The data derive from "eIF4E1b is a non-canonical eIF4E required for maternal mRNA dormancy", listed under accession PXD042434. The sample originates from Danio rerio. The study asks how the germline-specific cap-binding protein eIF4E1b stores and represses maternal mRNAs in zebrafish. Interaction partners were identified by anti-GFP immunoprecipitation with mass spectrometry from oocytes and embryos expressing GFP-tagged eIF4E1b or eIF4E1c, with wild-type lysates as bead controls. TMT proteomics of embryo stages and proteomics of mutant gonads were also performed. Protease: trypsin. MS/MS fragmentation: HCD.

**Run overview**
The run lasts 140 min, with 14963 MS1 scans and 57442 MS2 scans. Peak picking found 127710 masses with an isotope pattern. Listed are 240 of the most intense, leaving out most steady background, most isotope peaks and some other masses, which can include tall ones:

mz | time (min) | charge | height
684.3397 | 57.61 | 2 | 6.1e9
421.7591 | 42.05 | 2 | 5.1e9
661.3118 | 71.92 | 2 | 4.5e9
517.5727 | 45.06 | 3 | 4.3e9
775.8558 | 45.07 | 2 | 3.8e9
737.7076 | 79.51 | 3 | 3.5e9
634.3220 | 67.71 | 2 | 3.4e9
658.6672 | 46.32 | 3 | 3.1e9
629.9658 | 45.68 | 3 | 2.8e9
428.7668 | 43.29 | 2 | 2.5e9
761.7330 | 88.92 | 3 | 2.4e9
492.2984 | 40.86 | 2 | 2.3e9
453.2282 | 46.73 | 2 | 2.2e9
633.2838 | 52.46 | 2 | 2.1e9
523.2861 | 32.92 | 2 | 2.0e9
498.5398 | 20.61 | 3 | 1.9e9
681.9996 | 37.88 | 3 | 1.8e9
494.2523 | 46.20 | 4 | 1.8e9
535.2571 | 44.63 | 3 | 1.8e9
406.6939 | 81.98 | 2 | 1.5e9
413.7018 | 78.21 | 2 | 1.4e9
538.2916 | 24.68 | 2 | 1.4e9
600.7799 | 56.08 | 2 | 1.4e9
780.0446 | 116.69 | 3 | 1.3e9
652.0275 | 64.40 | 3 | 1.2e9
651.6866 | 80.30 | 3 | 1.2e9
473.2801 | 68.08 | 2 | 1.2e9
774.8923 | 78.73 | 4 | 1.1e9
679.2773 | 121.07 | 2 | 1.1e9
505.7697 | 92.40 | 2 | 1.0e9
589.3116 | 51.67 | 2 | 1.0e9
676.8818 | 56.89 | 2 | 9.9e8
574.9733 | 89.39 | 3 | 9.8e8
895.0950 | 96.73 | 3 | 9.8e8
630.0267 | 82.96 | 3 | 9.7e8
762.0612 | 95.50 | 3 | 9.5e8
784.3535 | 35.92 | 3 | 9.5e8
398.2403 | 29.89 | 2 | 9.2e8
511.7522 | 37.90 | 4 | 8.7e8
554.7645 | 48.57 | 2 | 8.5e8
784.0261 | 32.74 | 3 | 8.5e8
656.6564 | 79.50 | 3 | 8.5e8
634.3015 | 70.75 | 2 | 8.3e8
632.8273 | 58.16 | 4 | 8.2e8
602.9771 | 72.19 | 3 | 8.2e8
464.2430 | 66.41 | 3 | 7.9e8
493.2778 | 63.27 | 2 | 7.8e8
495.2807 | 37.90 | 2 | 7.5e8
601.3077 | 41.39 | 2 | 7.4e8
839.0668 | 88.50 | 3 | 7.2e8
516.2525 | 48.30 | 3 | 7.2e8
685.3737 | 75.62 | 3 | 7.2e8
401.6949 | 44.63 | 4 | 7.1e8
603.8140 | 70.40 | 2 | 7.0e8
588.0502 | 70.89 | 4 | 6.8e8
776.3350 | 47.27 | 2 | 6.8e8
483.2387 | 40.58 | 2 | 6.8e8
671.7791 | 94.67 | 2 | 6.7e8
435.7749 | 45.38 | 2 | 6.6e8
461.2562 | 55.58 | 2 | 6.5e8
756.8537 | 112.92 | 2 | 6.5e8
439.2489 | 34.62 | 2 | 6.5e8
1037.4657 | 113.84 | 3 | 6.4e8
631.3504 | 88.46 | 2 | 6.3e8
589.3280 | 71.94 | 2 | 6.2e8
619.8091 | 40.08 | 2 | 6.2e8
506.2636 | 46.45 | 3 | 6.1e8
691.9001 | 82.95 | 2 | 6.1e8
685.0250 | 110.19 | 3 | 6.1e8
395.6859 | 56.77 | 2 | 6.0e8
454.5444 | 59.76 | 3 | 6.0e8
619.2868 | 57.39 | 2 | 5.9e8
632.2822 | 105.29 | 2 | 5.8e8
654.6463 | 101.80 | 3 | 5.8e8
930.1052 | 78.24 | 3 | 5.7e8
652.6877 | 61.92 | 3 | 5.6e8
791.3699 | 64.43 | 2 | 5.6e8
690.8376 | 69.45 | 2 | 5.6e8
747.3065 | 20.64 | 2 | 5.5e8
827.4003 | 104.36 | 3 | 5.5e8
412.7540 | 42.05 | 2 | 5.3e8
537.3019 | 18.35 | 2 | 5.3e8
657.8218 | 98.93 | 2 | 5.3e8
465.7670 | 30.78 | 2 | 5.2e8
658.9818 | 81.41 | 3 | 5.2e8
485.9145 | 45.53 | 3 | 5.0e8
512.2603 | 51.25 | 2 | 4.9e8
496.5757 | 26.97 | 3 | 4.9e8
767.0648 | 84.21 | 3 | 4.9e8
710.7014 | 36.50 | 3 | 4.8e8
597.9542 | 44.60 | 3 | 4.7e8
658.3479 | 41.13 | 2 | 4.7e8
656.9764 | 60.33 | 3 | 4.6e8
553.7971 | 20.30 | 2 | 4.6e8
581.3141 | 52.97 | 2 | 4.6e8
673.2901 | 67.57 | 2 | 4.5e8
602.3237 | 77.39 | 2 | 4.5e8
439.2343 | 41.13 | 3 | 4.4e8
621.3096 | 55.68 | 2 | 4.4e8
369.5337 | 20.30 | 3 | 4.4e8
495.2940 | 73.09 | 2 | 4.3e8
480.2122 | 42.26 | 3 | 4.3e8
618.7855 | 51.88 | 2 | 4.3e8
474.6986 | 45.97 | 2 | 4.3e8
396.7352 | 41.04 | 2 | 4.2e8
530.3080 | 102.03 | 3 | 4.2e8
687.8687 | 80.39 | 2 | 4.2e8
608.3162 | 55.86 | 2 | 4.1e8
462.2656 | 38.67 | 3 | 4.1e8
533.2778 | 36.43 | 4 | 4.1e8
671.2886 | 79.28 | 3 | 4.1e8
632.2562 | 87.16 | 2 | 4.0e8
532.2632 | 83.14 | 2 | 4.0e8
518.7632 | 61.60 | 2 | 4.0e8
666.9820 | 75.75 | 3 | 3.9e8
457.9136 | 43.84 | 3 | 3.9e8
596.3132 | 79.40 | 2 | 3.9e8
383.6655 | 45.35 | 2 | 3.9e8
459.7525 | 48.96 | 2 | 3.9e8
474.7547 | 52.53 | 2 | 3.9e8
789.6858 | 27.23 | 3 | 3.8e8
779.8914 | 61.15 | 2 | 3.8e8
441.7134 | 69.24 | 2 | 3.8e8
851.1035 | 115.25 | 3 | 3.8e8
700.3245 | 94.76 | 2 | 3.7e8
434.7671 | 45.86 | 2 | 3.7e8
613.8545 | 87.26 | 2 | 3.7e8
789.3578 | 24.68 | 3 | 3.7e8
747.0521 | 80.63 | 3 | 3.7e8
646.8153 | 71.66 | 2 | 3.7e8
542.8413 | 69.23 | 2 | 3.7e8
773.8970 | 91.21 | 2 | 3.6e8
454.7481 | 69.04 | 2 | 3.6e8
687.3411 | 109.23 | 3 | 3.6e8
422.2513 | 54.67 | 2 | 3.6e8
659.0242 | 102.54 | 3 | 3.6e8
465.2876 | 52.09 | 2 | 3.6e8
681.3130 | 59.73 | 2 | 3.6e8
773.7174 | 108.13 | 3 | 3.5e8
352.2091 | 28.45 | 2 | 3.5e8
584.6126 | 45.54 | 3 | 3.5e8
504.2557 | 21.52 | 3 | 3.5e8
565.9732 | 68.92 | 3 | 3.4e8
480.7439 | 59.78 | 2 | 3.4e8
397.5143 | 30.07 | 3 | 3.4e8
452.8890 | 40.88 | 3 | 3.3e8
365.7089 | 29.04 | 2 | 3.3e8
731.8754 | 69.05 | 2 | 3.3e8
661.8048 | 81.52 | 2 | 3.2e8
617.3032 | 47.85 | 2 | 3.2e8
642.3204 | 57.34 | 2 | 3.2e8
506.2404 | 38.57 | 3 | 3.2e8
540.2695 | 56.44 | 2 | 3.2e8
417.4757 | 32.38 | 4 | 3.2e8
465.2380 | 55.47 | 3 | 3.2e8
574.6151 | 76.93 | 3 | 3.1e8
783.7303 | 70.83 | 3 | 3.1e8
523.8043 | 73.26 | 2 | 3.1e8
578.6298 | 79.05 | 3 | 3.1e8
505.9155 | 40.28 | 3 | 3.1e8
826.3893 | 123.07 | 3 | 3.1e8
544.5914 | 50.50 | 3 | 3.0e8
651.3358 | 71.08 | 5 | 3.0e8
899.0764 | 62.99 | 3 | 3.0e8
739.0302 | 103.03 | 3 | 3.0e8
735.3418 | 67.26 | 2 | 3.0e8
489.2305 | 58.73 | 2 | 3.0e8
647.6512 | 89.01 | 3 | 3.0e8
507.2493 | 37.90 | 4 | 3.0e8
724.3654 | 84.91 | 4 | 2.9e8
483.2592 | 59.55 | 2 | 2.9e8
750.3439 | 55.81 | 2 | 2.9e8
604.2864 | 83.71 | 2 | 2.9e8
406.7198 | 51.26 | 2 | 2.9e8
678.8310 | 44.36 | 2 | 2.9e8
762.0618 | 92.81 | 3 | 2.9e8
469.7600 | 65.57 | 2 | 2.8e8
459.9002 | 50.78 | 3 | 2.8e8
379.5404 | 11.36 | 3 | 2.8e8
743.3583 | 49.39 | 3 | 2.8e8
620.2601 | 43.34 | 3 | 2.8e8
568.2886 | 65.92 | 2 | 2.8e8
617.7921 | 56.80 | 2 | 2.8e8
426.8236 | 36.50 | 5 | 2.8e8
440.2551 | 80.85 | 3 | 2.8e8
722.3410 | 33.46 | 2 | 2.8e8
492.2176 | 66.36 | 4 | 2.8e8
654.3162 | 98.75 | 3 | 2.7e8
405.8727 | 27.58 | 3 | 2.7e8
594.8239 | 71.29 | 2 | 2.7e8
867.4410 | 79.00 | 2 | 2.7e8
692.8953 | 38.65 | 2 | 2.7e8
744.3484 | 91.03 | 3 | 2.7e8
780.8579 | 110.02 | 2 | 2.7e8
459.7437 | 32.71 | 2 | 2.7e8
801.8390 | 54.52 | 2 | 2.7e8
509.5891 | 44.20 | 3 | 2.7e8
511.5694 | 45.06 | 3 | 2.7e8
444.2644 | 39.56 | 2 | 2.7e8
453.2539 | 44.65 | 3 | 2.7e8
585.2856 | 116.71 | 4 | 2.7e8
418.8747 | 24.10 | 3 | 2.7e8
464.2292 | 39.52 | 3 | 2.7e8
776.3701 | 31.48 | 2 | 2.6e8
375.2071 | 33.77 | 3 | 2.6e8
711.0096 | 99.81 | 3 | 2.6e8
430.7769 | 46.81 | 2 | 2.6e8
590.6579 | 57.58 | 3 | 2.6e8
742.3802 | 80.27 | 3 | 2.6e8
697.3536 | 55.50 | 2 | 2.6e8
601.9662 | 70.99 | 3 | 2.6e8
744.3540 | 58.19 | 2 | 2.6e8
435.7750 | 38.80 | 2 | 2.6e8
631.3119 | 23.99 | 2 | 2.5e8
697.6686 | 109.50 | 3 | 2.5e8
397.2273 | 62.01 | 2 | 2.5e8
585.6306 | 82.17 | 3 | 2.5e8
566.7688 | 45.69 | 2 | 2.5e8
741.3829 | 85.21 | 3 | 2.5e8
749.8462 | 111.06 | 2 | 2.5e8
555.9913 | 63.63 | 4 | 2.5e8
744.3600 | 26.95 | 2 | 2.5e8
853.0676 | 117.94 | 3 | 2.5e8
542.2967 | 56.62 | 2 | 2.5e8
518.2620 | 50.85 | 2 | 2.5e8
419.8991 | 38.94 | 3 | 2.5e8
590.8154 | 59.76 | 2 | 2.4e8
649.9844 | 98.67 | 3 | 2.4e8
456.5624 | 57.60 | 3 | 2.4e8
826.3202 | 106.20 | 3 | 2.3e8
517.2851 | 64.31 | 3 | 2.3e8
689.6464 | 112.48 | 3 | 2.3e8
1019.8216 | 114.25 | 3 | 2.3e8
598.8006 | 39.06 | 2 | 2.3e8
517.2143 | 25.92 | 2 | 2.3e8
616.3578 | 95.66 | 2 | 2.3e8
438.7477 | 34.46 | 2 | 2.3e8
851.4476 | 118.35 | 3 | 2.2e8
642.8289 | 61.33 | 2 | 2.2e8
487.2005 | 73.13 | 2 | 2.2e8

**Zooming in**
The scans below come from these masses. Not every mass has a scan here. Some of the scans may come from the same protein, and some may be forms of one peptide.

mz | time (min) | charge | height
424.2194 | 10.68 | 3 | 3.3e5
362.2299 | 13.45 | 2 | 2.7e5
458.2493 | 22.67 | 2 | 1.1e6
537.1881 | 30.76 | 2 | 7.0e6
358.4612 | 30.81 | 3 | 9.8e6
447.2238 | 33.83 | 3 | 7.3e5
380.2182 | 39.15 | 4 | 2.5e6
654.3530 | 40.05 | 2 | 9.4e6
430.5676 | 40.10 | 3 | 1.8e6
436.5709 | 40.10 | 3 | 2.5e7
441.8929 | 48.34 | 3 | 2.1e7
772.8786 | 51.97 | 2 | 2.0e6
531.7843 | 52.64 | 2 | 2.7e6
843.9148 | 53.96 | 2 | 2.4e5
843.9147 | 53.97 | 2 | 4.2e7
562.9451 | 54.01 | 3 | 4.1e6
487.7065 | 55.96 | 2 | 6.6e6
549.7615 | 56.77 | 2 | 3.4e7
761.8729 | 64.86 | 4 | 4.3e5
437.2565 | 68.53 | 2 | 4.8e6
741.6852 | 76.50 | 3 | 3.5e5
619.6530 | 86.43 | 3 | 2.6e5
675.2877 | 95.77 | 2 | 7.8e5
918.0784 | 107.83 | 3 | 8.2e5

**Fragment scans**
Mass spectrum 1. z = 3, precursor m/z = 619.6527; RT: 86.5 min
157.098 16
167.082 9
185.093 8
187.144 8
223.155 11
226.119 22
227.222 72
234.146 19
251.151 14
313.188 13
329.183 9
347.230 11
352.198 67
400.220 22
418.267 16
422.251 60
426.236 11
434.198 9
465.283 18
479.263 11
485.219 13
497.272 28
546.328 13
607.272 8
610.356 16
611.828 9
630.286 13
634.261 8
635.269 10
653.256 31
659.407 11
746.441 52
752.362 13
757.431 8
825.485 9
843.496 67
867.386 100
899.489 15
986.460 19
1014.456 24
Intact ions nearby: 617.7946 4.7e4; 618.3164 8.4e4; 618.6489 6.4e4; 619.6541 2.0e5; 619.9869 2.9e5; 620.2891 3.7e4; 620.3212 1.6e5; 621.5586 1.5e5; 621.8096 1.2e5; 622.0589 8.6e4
Proposed peptides: {"TLHIGDDDFPSLQAISK": "99%"}
Fragment annotation: 157.098 = internal PS-CO | 167.082 = internal PS-H2O | 185.093 = internal PS | 187.144 = a2+ | 223.155 = internal LH-CO | 234.146 = y2+ | 251.151 = internal LH | 313.188 = internal LQA | 329.183 = internal SLQ | 347.230 = y3+ | 352.198 = b3+ | 400.220 = internal SLQA | 418.267 = y4+ | 422.251 = y8++ | 426.236 = internal PSLQ | 434.198 = b8++ | 465.283 = b4+ | 497.272 = internal PSLQA | 546.328 = y5+ | 610.356 = internal PSLQAI | 659.407 = y6+ | 746.441 = y7+ | 752.362 = b7+ | 825.485 = y8-H2O+ | 843.496 = y8+ | 867.386 = b8+ | 986.460 = a9+ | 1014.456 = b9+

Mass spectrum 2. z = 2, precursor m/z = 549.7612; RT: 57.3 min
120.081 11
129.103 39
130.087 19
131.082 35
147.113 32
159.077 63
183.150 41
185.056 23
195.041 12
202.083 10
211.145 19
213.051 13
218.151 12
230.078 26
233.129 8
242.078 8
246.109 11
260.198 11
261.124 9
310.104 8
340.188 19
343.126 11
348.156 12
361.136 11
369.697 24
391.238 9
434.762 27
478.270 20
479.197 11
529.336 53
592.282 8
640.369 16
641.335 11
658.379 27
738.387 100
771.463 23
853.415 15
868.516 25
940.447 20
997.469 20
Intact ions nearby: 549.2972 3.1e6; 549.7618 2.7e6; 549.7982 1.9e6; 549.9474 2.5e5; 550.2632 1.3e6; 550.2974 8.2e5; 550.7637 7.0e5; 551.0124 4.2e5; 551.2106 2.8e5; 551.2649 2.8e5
Proposed peptides: {"TGSDPYSMLK": "99%"}
Fragment annotation: 129.103 = y1-H2O+ | 130.087 = y1-NH3+ | 131.082 = a2+ | 147.113 = y1+ | 159.077 = b2+ | 233.129 = internal PY-CO | 246.109 = b3+ | 260.198 = y2+ | 261.124 = internal PY | 343.126 = b4-H2O+ | 348.156 = internal PYS | 361.136 = b4+ | 369.697 = y6++ | 391.238 = y3+ | 478.270 = y4+ | 479.197 = internal PYSM | 592.282 = internal PYSML | 641.335 = y5+ | 738.387 = y6+ | 853.415 = y7+ | 940.447 = y8+ | 997.469 = y9+

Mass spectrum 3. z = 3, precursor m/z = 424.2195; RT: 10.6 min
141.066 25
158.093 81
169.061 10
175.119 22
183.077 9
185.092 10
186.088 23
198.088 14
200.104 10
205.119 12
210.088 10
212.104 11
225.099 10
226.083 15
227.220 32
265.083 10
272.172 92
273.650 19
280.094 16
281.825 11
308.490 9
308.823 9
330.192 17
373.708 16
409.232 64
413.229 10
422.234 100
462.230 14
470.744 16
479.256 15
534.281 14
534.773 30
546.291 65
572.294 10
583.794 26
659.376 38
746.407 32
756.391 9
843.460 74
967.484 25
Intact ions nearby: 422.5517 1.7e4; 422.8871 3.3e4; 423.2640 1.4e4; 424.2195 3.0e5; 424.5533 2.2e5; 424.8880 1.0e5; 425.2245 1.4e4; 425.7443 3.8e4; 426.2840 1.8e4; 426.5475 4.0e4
Proposed peptides: {"NAQNPSIHHPR": "99%"}
Fragment annotation: 158.093 = a2+ | 169.061 = b2-NH3+ | 175.119 = y1+ | 185.092 = internal PS | 186.088 = b2+ | 200.104 = internal AQ | 205.119 = y3++ | 212.104 = internal NP | 272.172 = y2+ | 273.650 = y4++ | 330.192 = y5++ | 373.708 = y6++ | 409.232 = y3+ | 413.229 = y7-H2O++ | 422.234 = y7++ | 470.744 = y8-NH3++ | 479.256 = y8++ | 534.281 = y9-H2O++ | 534.773 = y9-NH3++ | 546.291 = y4+ | 572.294 = internal PSIHH | 659.376 = y5+ | 746.407 = y6+ | 843.460 = y7+

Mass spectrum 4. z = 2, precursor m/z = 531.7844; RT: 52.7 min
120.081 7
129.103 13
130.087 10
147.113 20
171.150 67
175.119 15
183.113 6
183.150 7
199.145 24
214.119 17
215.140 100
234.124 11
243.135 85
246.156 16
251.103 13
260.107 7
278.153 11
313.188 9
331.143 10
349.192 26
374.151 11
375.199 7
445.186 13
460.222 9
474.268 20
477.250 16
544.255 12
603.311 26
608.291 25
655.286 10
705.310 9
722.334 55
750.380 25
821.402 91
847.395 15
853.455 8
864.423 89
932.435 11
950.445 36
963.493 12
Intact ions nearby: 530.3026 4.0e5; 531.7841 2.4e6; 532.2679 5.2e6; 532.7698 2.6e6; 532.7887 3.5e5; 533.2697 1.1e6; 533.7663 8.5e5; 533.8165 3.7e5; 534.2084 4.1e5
Proposed peptides: {"VVNFEVEAR": "99%"}
Fragment annotation: 120.081 = Imm-F | 171.150 = a2+ | 175.119 = y1+ | 199.145 = b2+ | 246.156 = y2+ | 313.188 = b3+ | 375.199 = y3+ | 474.268 = y4+ | 603.311 = y5+ | 750.380 = y6+ | 847.395 = y7-NH3+ | 864.423 = y7+ | 963.493 = y8+
Further peaks fit a co-eluting peptide: LEVNMQAMK (2+, m/z 532.27): 147.113 = y1+ | 243.135 = b2+ | 278.153 = y2+ | 349.192 = y3+ | 477.250 = y4+ | 608.291 = y5+ | 722.334 = y6+ | 821.402 = y7+ | 950.445 = y8+

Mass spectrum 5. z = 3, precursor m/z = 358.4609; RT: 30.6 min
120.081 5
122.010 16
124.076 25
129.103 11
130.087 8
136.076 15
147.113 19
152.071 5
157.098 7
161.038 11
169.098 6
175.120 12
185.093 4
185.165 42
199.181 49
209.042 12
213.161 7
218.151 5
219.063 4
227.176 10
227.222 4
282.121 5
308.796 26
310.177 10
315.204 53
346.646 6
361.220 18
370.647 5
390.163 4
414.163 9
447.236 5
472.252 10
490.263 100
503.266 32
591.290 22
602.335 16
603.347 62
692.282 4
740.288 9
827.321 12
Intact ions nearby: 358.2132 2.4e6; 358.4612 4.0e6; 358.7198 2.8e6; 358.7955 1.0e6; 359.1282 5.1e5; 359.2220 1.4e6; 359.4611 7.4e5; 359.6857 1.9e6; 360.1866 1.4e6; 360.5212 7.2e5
Proposed peptides: {"C[+45.9877]PSC[+45.9877]GSHYK": "90%"}
Fragment annotation: 122.010 = a1+ | 129.103 = y1-H2O+ | 130.087 = y1-NH3+ | 136.076 = Imm-Y | 147.113 = y1+ | 219.063 = a2+ | 308.796 = y8+++ | 310.177 = y2+ | 370.647 = y6++ | 414.163 = y7++ | 447.236 = y3+ | 591.290 = y5+ | 740.288 = y6+ | 827.321 = y7+

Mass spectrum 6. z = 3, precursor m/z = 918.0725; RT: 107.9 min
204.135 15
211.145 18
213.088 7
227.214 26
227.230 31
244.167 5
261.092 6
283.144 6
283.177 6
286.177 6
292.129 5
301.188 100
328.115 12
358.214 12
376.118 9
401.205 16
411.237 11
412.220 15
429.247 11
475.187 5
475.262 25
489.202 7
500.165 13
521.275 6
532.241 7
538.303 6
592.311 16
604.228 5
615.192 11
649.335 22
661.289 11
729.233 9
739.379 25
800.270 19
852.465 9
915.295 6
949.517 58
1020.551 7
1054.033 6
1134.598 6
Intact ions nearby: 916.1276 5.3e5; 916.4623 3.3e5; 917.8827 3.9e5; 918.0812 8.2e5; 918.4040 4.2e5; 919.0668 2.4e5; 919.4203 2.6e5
Proposed peptides: {"SVVDMELDDPDDGDDNAPLFYQPGK": "99%"}
Fragment annotation: 204.135 = y2+ | 211.145 = internal PL | 213.088 = internal DP | 261.092 = internal ME | 283.177 = y3-H2O+ | 286.177 = b3+ | 292.129 = internal YQ | 301.188 = y3+ | 328.115 = internal DDP | 358.214 = internal PLF | 376.118 = internal DME | 401.205 = b4+ | 411.237 = y4-H2O+ | 412.220 = y4-NH3+ | 429.247 = y4+ | 475.187 = internal VDME | 475.262 = y8++ | 489.202 = internal DMEL | 500.165 = internal PDDGD | 521.275 = internal PLFY | 532.241 = b5+ | 592.311 = y5+ | 615.192 = internal PDDGDD | 649.335 = internal PLFYQ | 661.289 = b6+ | 739.379 = y6+ | 852.465 = y7+ | 949.517 = y8+ | 1020.551 = y9+ | 1134.598 = y10+

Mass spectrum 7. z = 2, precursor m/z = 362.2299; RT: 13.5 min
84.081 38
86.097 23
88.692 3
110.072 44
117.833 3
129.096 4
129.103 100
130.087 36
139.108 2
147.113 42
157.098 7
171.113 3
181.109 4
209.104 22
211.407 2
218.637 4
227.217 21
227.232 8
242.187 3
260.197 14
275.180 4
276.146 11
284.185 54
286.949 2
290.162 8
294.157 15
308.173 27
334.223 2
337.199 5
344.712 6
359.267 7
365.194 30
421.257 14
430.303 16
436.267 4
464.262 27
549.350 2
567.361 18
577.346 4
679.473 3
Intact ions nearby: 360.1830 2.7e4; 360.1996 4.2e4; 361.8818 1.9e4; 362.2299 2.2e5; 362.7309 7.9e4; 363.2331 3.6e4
Proposed peptides: {"GVHAVLK": "99%"}
Fragment annotation: 84.081 = Imm-K-NH3 | 86.097 = Imm-L/I | 110.072 = Imm-H | 129.103 = a2+ | 130.087 = y1-NH3+ | 147.113 = y1+ | 157.098 = b2+ | 171.113 = internal AV | 181.109 = internal HA-CO | 209.104 = internal HA | 242.187 = y2-H2O+ | 260.197 = y2+ | 276.146 = b3-H2O+ | 284.185 = y5++ | 294.157 = b3+ | 308.173 = internal VHA | 337.199 = a4+ | 359.267 = y3+ | 365.194 = b4+ | 421.257 = internal HAVL | 430.303 = y4+ | 436.267 = a5+ | 464.262 = b5+ | 549.350 = a6+ | 567.361 = y5+ | 577.346 = b6+

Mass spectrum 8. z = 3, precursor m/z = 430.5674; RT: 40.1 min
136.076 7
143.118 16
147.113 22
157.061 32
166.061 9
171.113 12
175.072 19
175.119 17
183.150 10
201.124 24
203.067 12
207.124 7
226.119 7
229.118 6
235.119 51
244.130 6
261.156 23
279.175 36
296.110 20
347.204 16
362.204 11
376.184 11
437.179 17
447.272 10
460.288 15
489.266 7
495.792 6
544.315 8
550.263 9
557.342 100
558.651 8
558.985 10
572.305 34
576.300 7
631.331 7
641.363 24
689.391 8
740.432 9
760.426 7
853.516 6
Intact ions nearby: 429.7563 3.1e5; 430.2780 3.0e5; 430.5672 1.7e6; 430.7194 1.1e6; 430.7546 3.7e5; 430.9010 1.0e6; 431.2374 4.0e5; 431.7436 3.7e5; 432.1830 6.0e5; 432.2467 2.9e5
Proposed peptides: {"SDPHIVPS[Dehydrated]ITNK": "80%", "SDPHIVPSIT[Dehydrated]NK": "5%", "none of these": "15%"}
Fragment annotation, taking the likeliest candidate: 147.113 = y1+ | 175.072 = a2+ | 203.067 = b2+ | 244.130 = y2-NH3+ | 261.156 = y2+ | 362.204 = y3+ | 437.179 = b4+ | 447.272 = internal PHIV | 495.792 = y9++ | 544.315 = y5+ | 550.263 = b5+ | 641.363 = y6+ | 740.432 = y7+ | 853.516 = y8+

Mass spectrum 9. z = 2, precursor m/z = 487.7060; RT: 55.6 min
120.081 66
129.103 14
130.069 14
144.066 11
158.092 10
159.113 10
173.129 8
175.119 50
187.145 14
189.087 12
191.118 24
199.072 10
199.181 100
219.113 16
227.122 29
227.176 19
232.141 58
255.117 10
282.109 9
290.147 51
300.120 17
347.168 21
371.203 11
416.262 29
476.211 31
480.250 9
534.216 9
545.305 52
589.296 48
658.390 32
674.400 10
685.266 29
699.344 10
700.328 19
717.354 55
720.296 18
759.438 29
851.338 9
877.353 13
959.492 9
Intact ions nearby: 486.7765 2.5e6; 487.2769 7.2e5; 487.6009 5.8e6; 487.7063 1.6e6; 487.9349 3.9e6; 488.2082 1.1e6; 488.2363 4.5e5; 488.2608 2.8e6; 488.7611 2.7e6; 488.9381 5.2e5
Proposed peptides: unknown

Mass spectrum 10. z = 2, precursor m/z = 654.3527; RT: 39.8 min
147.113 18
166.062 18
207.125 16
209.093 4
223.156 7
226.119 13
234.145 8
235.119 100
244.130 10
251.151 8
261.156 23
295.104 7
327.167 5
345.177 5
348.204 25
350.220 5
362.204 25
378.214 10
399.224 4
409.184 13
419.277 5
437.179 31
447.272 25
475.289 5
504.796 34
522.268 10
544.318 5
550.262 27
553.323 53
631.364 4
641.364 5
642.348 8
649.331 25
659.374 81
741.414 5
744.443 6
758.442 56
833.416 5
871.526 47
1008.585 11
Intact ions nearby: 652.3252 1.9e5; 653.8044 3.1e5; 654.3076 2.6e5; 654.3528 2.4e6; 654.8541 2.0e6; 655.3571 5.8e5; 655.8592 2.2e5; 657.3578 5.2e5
Proposed peptides: {"SDPHIVPSITNK": "99%"}
Fragment annotation: 147.113 = y1+ | 207.125 = internal PH-CO | 223.156 = internal HI-CO | 235.119 = internal PH | 244.130 = y2-NH3+ | 251.151 = internal HI | 261.156 = y2+ | 345.177 = y3-NH3+ | 348.204 = internal PHI | 350.220 = internal HIV | 362.204 = y3+ | 399.224 = internal PSIT | 409.184 = a4+ | 437.179 = b4+ | 447.272 = internal PHIV | 475.289 = y4+ | 504.796 = y9++ | 522.268 = a5+ | 550.262 = b5+ | 553.323 = y10++ | 641.364 = y6-H2O+ | 642.348 = y6-NH3+ | 649.331 = b6+ | 659.374 = y6+ | 741.414 = y7-NH3+ | 758.442 = y7+ | 833.416 = b8+ | 871.526 = y8+ | 1008.585 = y9+

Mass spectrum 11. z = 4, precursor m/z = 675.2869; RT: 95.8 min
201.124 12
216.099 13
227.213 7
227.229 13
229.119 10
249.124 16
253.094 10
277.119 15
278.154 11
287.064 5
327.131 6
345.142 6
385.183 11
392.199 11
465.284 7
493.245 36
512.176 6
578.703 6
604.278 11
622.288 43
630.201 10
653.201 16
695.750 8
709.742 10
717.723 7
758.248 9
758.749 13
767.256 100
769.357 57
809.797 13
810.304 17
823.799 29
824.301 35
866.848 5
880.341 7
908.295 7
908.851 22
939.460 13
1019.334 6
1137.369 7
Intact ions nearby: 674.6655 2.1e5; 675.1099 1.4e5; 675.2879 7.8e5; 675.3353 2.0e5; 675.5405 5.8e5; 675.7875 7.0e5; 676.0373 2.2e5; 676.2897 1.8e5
Proposed peptides: {"VEC[+45.9877]HDYDNDGSHDLIGIFETNMK": "90%"}
Fragment annotation: 201.124 = a2+ | 216.099 = internal TN | 229.119 = b2+ | 249.124 = internal FE-CO | 253.094 = internal HD | 277.119 = internal FE | 278.154 = y2+ | 287.064 = internal C[+45.9877]H | 327.131 = internal ETN-H2O | 345.142 = internal ETN | 385.183 = y6++ | 392.199 = y3+ | 493.245 = y4+ | 604.278 = y5-H2O+ | 622.288 = y5+ | 630.201 = b5+ | 709.742 = b12++ | 758.248 = b13-H2O++ | 758.749 = b13-NH3++ | 767.256 = b13++ | 769.357 = y6+ | 823.799 = b14++ | 824.301 = b14++ isotope | 880.341 = b15++ | 908.295 = b7+ | 908.851 = b16++ | 939.460 = y8+ | 1137.369 = b9+

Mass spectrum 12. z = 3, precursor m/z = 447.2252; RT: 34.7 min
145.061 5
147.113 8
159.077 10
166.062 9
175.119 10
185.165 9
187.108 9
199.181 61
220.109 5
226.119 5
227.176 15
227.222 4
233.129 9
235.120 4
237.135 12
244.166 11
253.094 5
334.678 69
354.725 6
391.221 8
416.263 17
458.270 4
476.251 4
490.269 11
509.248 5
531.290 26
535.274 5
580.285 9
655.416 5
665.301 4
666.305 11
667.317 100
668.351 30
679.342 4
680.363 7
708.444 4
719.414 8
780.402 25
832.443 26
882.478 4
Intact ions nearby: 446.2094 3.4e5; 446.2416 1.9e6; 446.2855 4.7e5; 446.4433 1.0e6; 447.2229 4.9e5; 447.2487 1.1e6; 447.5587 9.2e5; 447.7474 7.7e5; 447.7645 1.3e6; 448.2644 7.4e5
Relative to scan 2, the neutral mass is about 241.15 Da heavier. The peaks in common include scan 2's b2+ and y1+. Shifted by that mass, divided by the ion's charge: that scan's y4+ to 719.414 (y6+ here), y5+ to 882.478 (y7+ here), y6++ to 490.269 (y8++ here).
Proposed peptides: {"TGSDPYSM[Oxidation]LKPK": "90%"}
Fragment annotation: 147.113 = y1+ | 159.077 = b2+ | 244.166 = y2+ | 458.270 = y8-CH4SO++ | 490.269 = y8++ | 655.416 = y6-CH4SO+ | 719.414 = y6+ | 882.478 = y7+

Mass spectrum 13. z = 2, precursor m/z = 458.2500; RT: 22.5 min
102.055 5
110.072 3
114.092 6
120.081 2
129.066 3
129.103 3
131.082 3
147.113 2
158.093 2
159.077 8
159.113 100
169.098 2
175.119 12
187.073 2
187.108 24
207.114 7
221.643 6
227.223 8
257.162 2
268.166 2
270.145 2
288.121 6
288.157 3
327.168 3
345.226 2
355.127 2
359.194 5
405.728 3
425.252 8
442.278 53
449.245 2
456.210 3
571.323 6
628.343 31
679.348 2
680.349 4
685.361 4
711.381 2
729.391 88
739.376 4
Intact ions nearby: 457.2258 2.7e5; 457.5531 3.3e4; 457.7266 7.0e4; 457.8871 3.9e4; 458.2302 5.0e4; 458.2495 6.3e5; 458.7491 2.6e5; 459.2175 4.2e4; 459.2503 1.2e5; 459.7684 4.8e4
Proposed peptides: {"SVTGEPAVR": "99%"}
Fragment annotation: 102.055 = Imm-E | 131.082 = internal TG-CO | 158.093 = y1-NH3+ | 159.077 = internal TG | 159.113 = a2+ | 169.098 = b2-H2O+ | 175.119 = y1+ | 187.073 = internal GE | 187.108 = b2+ | 221.643 = y4++ | 257.162 = y2-NH3+ | 268.166 = internal PAV | 270.145 = b3-H2O+ | 288.121 = internal TGE | 288.157 = b3+ | 327.168 = b4-H2O+ | 345.226 = y3+ | 405.728 = y8-H2O++ | 425.252 = y4-NH3+ | 442.278 = y4+ | 449.245 = precursor-H2O++ | 456.210 = b5-H2O+ | 571.323 = y5+ | 628.343 = y6+ | 711.381 = y7-H2O+ | 729.391 = y7+

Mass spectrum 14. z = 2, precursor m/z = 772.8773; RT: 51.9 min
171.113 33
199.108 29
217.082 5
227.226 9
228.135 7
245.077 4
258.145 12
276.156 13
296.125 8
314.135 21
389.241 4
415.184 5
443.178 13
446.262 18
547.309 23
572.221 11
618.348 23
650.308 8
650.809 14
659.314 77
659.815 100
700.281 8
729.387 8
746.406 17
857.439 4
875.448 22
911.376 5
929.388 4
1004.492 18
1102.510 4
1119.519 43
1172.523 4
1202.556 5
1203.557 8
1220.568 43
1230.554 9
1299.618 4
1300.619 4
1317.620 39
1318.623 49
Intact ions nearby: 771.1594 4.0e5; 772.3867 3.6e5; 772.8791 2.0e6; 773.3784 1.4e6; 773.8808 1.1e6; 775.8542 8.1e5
Proposed peptides: {"GGIPTDEEQATGLEK": "99%"}
Fragment annotation: 171.113 = internal GI | 199.108 = internal PT | 217.082 = internal TD | 228.135 = b3+ | 245.077 = internal DE | 258.145 = y2-H2O+ | 276.156 = y2+ | 296.125 = internal PTD-H2O | 314.135 = internal PTD | 389.241 = y3+ | 443.178 = internal PTDE | 446.262 = y4+ | 547.309 = y5+ | 572.221 = internal PTDEE | 618.348 = y6+ | 650.308 = y12-H2O++ | 659.314 = y12++ | 659.815 = y12++ isotope | 700.281 = internal PTDEEQ | 746.406 = y7+ | 857.439 = y8-H2O+ | 875.448 = y8+ | 1004.492 = y9+ | 1119.519 = y10+ | 1202.556 = y11-H2O+ | 1220.568 = y11+ | 1299.618 = y12-H2O+ | 1300.619 = y12-H2O+ isotope | 1317.620 = y12+ | 1318.623 = y12+ isotope

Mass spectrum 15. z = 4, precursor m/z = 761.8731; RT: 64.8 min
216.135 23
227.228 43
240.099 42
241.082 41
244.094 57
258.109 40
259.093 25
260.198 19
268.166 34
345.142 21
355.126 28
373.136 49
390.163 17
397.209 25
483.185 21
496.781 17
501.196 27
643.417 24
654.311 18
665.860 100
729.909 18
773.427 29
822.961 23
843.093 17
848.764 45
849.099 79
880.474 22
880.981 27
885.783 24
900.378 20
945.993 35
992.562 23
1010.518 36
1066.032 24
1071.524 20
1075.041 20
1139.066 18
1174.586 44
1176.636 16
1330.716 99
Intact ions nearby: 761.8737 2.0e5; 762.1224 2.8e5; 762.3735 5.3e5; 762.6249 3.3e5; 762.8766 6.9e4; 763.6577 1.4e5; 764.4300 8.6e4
Proposed peptides: {"GGEEQPVAEQEMDVSKPGPSPHDLAAQLK": "99%"}
Fragment annotation: 216.135 = internal SK | 240.099 = internal EQ-H2O | 241.082 = internal EE-H2O | 244.094 = b3+ | 258.109 = internal EQ | 259.093 = internal EE | 260.198 = y2+ | 268.166 = internal PVA | 345.142 = a4+ | 355.126 = b4-H2O+ | 373.136 = b4+ | 397.209 = internal PVAE | 483.185 = b5-H2O+ | 496.781 = y9++ | 501.196 = b5+ | 643.417 = y6+ | 654.311 = internal PVAEQE | 665.860 = y13++ | 729.909 = y14++ | 773.427 = y15++ | 822.961 = y16++ | 848.764 = y24+++ | 849.099 = y24+++ isotope | 880.474 = y17++ | 880.981 = y17++ isotope | 945.993 = y18++ | 992.562 = y9+ | 1010.518 = y19++ | 1066.032 = y20-NH3++ | 1139.066 = y21++ | 1174.586 = y22++ | 1176.636 = y11+ | 1330.716 = y13+

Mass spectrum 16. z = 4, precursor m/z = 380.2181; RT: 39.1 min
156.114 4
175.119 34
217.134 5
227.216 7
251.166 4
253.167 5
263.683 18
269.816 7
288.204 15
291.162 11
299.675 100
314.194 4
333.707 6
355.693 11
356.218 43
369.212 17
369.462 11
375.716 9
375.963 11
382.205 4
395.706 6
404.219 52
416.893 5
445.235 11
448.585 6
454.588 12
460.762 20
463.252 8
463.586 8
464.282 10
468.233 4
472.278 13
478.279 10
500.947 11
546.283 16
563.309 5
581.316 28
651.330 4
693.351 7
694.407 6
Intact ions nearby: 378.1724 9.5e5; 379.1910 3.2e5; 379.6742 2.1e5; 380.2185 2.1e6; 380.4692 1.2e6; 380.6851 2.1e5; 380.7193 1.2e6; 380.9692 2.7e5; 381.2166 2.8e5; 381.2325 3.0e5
Proposed peptides: {"VKIHTSNPAHTRR via the M+1 peak": "30%", "none of these": "70%"}
Fragment annotation: 175.119 = y1+ | 314.194 = y2-NH3+ | 333.707 = b6++ | 369.212 = y6++ | 375.716 = precursor-NH3++++ | 375.963 = precursor-NH3++++ isotope | 382.205 = b7-NH3++

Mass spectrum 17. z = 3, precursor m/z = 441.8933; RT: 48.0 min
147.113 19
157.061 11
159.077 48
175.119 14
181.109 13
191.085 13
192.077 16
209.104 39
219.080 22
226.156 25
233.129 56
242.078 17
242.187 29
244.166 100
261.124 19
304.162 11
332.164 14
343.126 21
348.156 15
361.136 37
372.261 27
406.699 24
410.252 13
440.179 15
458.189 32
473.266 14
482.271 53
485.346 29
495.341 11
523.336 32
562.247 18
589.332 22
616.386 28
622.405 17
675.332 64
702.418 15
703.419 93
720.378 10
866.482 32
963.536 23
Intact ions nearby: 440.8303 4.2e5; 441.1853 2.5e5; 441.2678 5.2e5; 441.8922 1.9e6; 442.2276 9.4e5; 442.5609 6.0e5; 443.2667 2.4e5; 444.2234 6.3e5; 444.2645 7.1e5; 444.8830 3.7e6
Relative to scan 12, the neutral mass is about 16.00 Da lighter. Shared peaks include scan 12's b2+, y1+ and y2+. Shifted by that mass, divided by the ion's charge: that scan's y6+ to 703.419, y7+ to 866.482, y8++ to 482.271.
Proposed peptides: {"TGSDPYSMLKPK": "99%"}
Fragment annotation: 147.113 = y1+ | 159.077 = b2+ | 191.085 = internal SM-CO | 219.080 = internal SM | 226.156 = y2-H2O+ | 233.129 = internal PY-CO | 242.187 = internal LK | 244.166 = y2+ | 261.124 = internal PY | 332.164 = internal SML | 343.126 = b4-H2O+ | 348.156 = internal PYS | 361.136 = b4+ | 372.261 = y3+ | 440.179 = b5-H2O+ | 458.189 = b5+ | 473.266 = y8-H2O++ | 482.271 = y8++ | 485.346 = y4+ | 616.386 = y5+ | 703.419 = y6+ | 720.378 = internal PYSMLK | 866.482 = y7+ | 963.536 = y8+

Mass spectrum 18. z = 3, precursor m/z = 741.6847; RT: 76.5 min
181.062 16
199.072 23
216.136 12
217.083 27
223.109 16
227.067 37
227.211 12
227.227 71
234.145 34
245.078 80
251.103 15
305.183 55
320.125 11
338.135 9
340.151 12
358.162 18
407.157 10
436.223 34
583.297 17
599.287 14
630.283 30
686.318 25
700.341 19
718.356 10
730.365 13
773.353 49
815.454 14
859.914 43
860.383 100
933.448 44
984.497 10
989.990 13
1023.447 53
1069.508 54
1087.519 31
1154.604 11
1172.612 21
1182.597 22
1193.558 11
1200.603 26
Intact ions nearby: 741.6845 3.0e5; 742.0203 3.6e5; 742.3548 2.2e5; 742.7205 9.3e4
Proposed peptides: {"EDLFGRPSQGLYSSSYMASK": "99%"}
Fragment annotation: 216.136 = y2-H2O+ | 217.083 = a2+ | 223.109 = internal YS-CO | 227.067 = b2-H2O+ | 234.145 = y2+ | 245.078 = b2+ | 251.103 = internal YS | 305.183 = y3+ | 320.125 = internal YSS-H2O | 338.135 = internal YSS | 340.151 = b3-H2O+ | 358.162 = b3+ | 436.223 = y4+ | 599.287 = y5+ | 686.318 = y6+ | 700.341 = b6-H2O+ | 718.356 = b6+ | 773.353 = y7+ | 859.914 = y16++ | 860.383 = y8+ | 933.448 = y17++ | 989.990 = y18++ | 1023.447 = y9+ | 1069.508 = b10-H2O+ | 1087.519 = b10+ | 1172.612 = a11+ | 1182.597 = b11-H2O+ | 1193.558 = y11+ | 1200.603 = b11+

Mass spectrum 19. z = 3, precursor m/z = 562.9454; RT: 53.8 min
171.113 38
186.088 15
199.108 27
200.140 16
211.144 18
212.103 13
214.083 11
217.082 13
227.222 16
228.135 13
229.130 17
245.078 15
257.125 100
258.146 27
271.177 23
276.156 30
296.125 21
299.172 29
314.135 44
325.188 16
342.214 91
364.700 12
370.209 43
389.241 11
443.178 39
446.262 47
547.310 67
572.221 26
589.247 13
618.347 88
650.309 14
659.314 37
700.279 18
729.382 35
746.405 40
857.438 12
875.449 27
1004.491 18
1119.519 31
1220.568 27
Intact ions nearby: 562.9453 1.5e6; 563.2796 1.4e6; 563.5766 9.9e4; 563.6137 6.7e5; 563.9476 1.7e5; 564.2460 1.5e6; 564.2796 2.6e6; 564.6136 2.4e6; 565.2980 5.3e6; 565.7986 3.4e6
Compared with scan 14, this peptide measures about 142.07 Da heavier. Recurring here: that scan's y5+, y6+, y7+, y8+, y9+, y10+, y11+ and y12++. Shifted by that mass: that scan's b3+ to 370.209 (b5+ here).
Proposed peptides: {"AAGGIPTDEEQATGLEK": "99%"}
Fragment annotation: 171.113 = internal GI | 186.088 = internal AGG | 199.108 = internal PT | 211.144 = internal IP | 217.082 = internal TD | 228.135 = internal GGI | 229.130 = a4+ | 245.078 = internal DE | 257.125 = b4+ | 258.146 = y2-H2O+ | 276.156 = y2+ | 296.125 = internal PTD-H2O | 299.172 = internal AGGI | 314.135 = internal PTD | 325.188 = internal GGIP | 342.214 = a5+ | 364.700 = y7-H2O++ | 370.209 = b5+ | 389.241 = y3+ | 443.178 = internal PTDE | 446.262 = y4+ | 547.310 = y5+ | 572.221 = internal PTDEE | 618.347 = y6+ | 650.309 = y12-H2O++ | 659.314 = y12++ | 700.279 = internal PTDEEQ | 729.382 = y7-NH3+ | 746.405 = y7+ | 857.438 = y8-H2O+ | 875.449 = y8+ | 1004.491 = y9+ | 1119.519 = y10+ | 1220.568 = y11+

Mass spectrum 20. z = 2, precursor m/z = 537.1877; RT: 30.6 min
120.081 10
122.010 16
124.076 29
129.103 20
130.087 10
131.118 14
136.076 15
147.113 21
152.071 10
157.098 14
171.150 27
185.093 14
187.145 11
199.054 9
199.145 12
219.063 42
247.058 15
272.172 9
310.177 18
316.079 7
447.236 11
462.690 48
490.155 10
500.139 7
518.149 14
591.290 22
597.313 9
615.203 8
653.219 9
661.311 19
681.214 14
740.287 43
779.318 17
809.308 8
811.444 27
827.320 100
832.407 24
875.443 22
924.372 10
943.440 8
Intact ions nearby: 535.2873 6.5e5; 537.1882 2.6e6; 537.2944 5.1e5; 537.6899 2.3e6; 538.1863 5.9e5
The same neutral mass as scan 5, at another charge and at about the same time. Shared peaks include that scan's y1+, y2+, y3+, y5+, y6+ and y7+.
Proposed peptides: {"C[+45.9877]PSC[+45.9877]GSHYK": "90%"}
Fragment annotation: 122.010 = a1+ | 129.103 = y1-H2O+ | 130.087 = y1-NH3+ | 136.076 = Imm-Y | 147.113 = y1+ | 157.098 = internal PS-CO | 185.093 = internal PS | 219.063 = a2+ | 247.058 = b2+ | 310.177 = y2+ | 316.079 = b3-H2O+ | 447.236 = y3+ | 462.690 = y8++ | 591.290 = y5+ | 615.203 = internal PSC[+45.9877]GSH | 740.287 = y6+ | 809.308 = y7-H2O+ | 827.320 = y7+ | 924.372 = y8+

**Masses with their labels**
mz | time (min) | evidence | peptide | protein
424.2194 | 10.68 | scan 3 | NAQNPSIHHPR | ubr5
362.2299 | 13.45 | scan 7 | GVHAVLK | ubr5
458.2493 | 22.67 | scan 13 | SVTGEPAVR | cpne3
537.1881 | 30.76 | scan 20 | C[+45.9877]PSC[+45.9877]GSHYK | cox5ba
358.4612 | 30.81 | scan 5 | C[+45.9877]PSC[+45.9877]GSHYK | cox5ba
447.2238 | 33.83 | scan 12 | TGSDPYSM[Oxidation]LKPK | cox5ba
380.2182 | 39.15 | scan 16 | VKIHTSNPAHTRR via the M+1 peak (only a guess) | -
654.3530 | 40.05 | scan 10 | SDPHIVPSITNK | cox5ba
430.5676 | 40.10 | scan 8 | SDPHIVPS[Dehydrated]ITNK (site uncertain) | cox5ba
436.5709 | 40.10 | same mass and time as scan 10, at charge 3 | SDPHIVPSITNK | cox5ba
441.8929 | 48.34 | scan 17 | TGSDPYSMLKPK | cox5ba
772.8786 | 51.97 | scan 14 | GGIPTDEEQATGLEK | cox5ba
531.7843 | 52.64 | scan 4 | VVNFEVEAR | cpne3
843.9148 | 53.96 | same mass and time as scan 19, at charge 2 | AAGGIPTDEEQATGLEK | cox5ba
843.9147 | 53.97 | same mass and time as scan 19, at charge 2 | AAGGIPTDEEQATGLEK | cox5ba
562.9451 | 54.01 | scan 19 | AAGGIPTDEEQATGLEK | cox5ba
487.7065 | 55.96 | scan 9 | unlabelled | -
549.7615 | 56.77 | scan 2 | TGSDPYSMLK | cox5ba
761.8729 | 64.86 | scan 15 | GGEEQPVAEQEMDVSKPGPSPHDLAAQLK | ubr5
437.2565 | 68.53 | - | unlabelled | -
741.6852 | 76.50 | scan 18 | EDLFGRPSQGLYSSSYMASK | ubr5
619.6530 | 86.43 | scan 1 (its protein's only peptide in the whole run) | TLHIGDDDFPSLQAISK | znf598 (rests on one peptide)
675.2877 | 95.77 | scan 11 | VEC[+45.9877]HDYDNDGSHDLIGIFETNMK | cpne3
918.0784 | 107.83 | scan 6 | SVVDMELDDPDDGDDNAPLFYQPGK | ubr5

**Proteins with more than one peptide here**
- Scans 2, 5, 8, 10, 12, 14, 17, 19 and 20: 6 peptides of Cytochrome c oxidase subunit 5B, mitochondrial (cox5ba, Q6IQU9). These scans cover residues 30-46, 54-65, 72-83 and 110-118 of its 126 residues.
- Scans 3, 6, 7, 15 and 18: 5 peptides of E3 ubiquitin-protein ligase UBR5 (ubr5, A0A8M9PJ96). These scans cover residues 431-441, 783-789, 2095-2114, 2151-2179 and 2520-2544 of its 2833 residues.
- Scans 4, 11 and 13: 3 peptides of Copine-3 (cpne3, F1Q9D2). These scans cover residues 140-148, 211-233 and 475-483 of its 540 residues.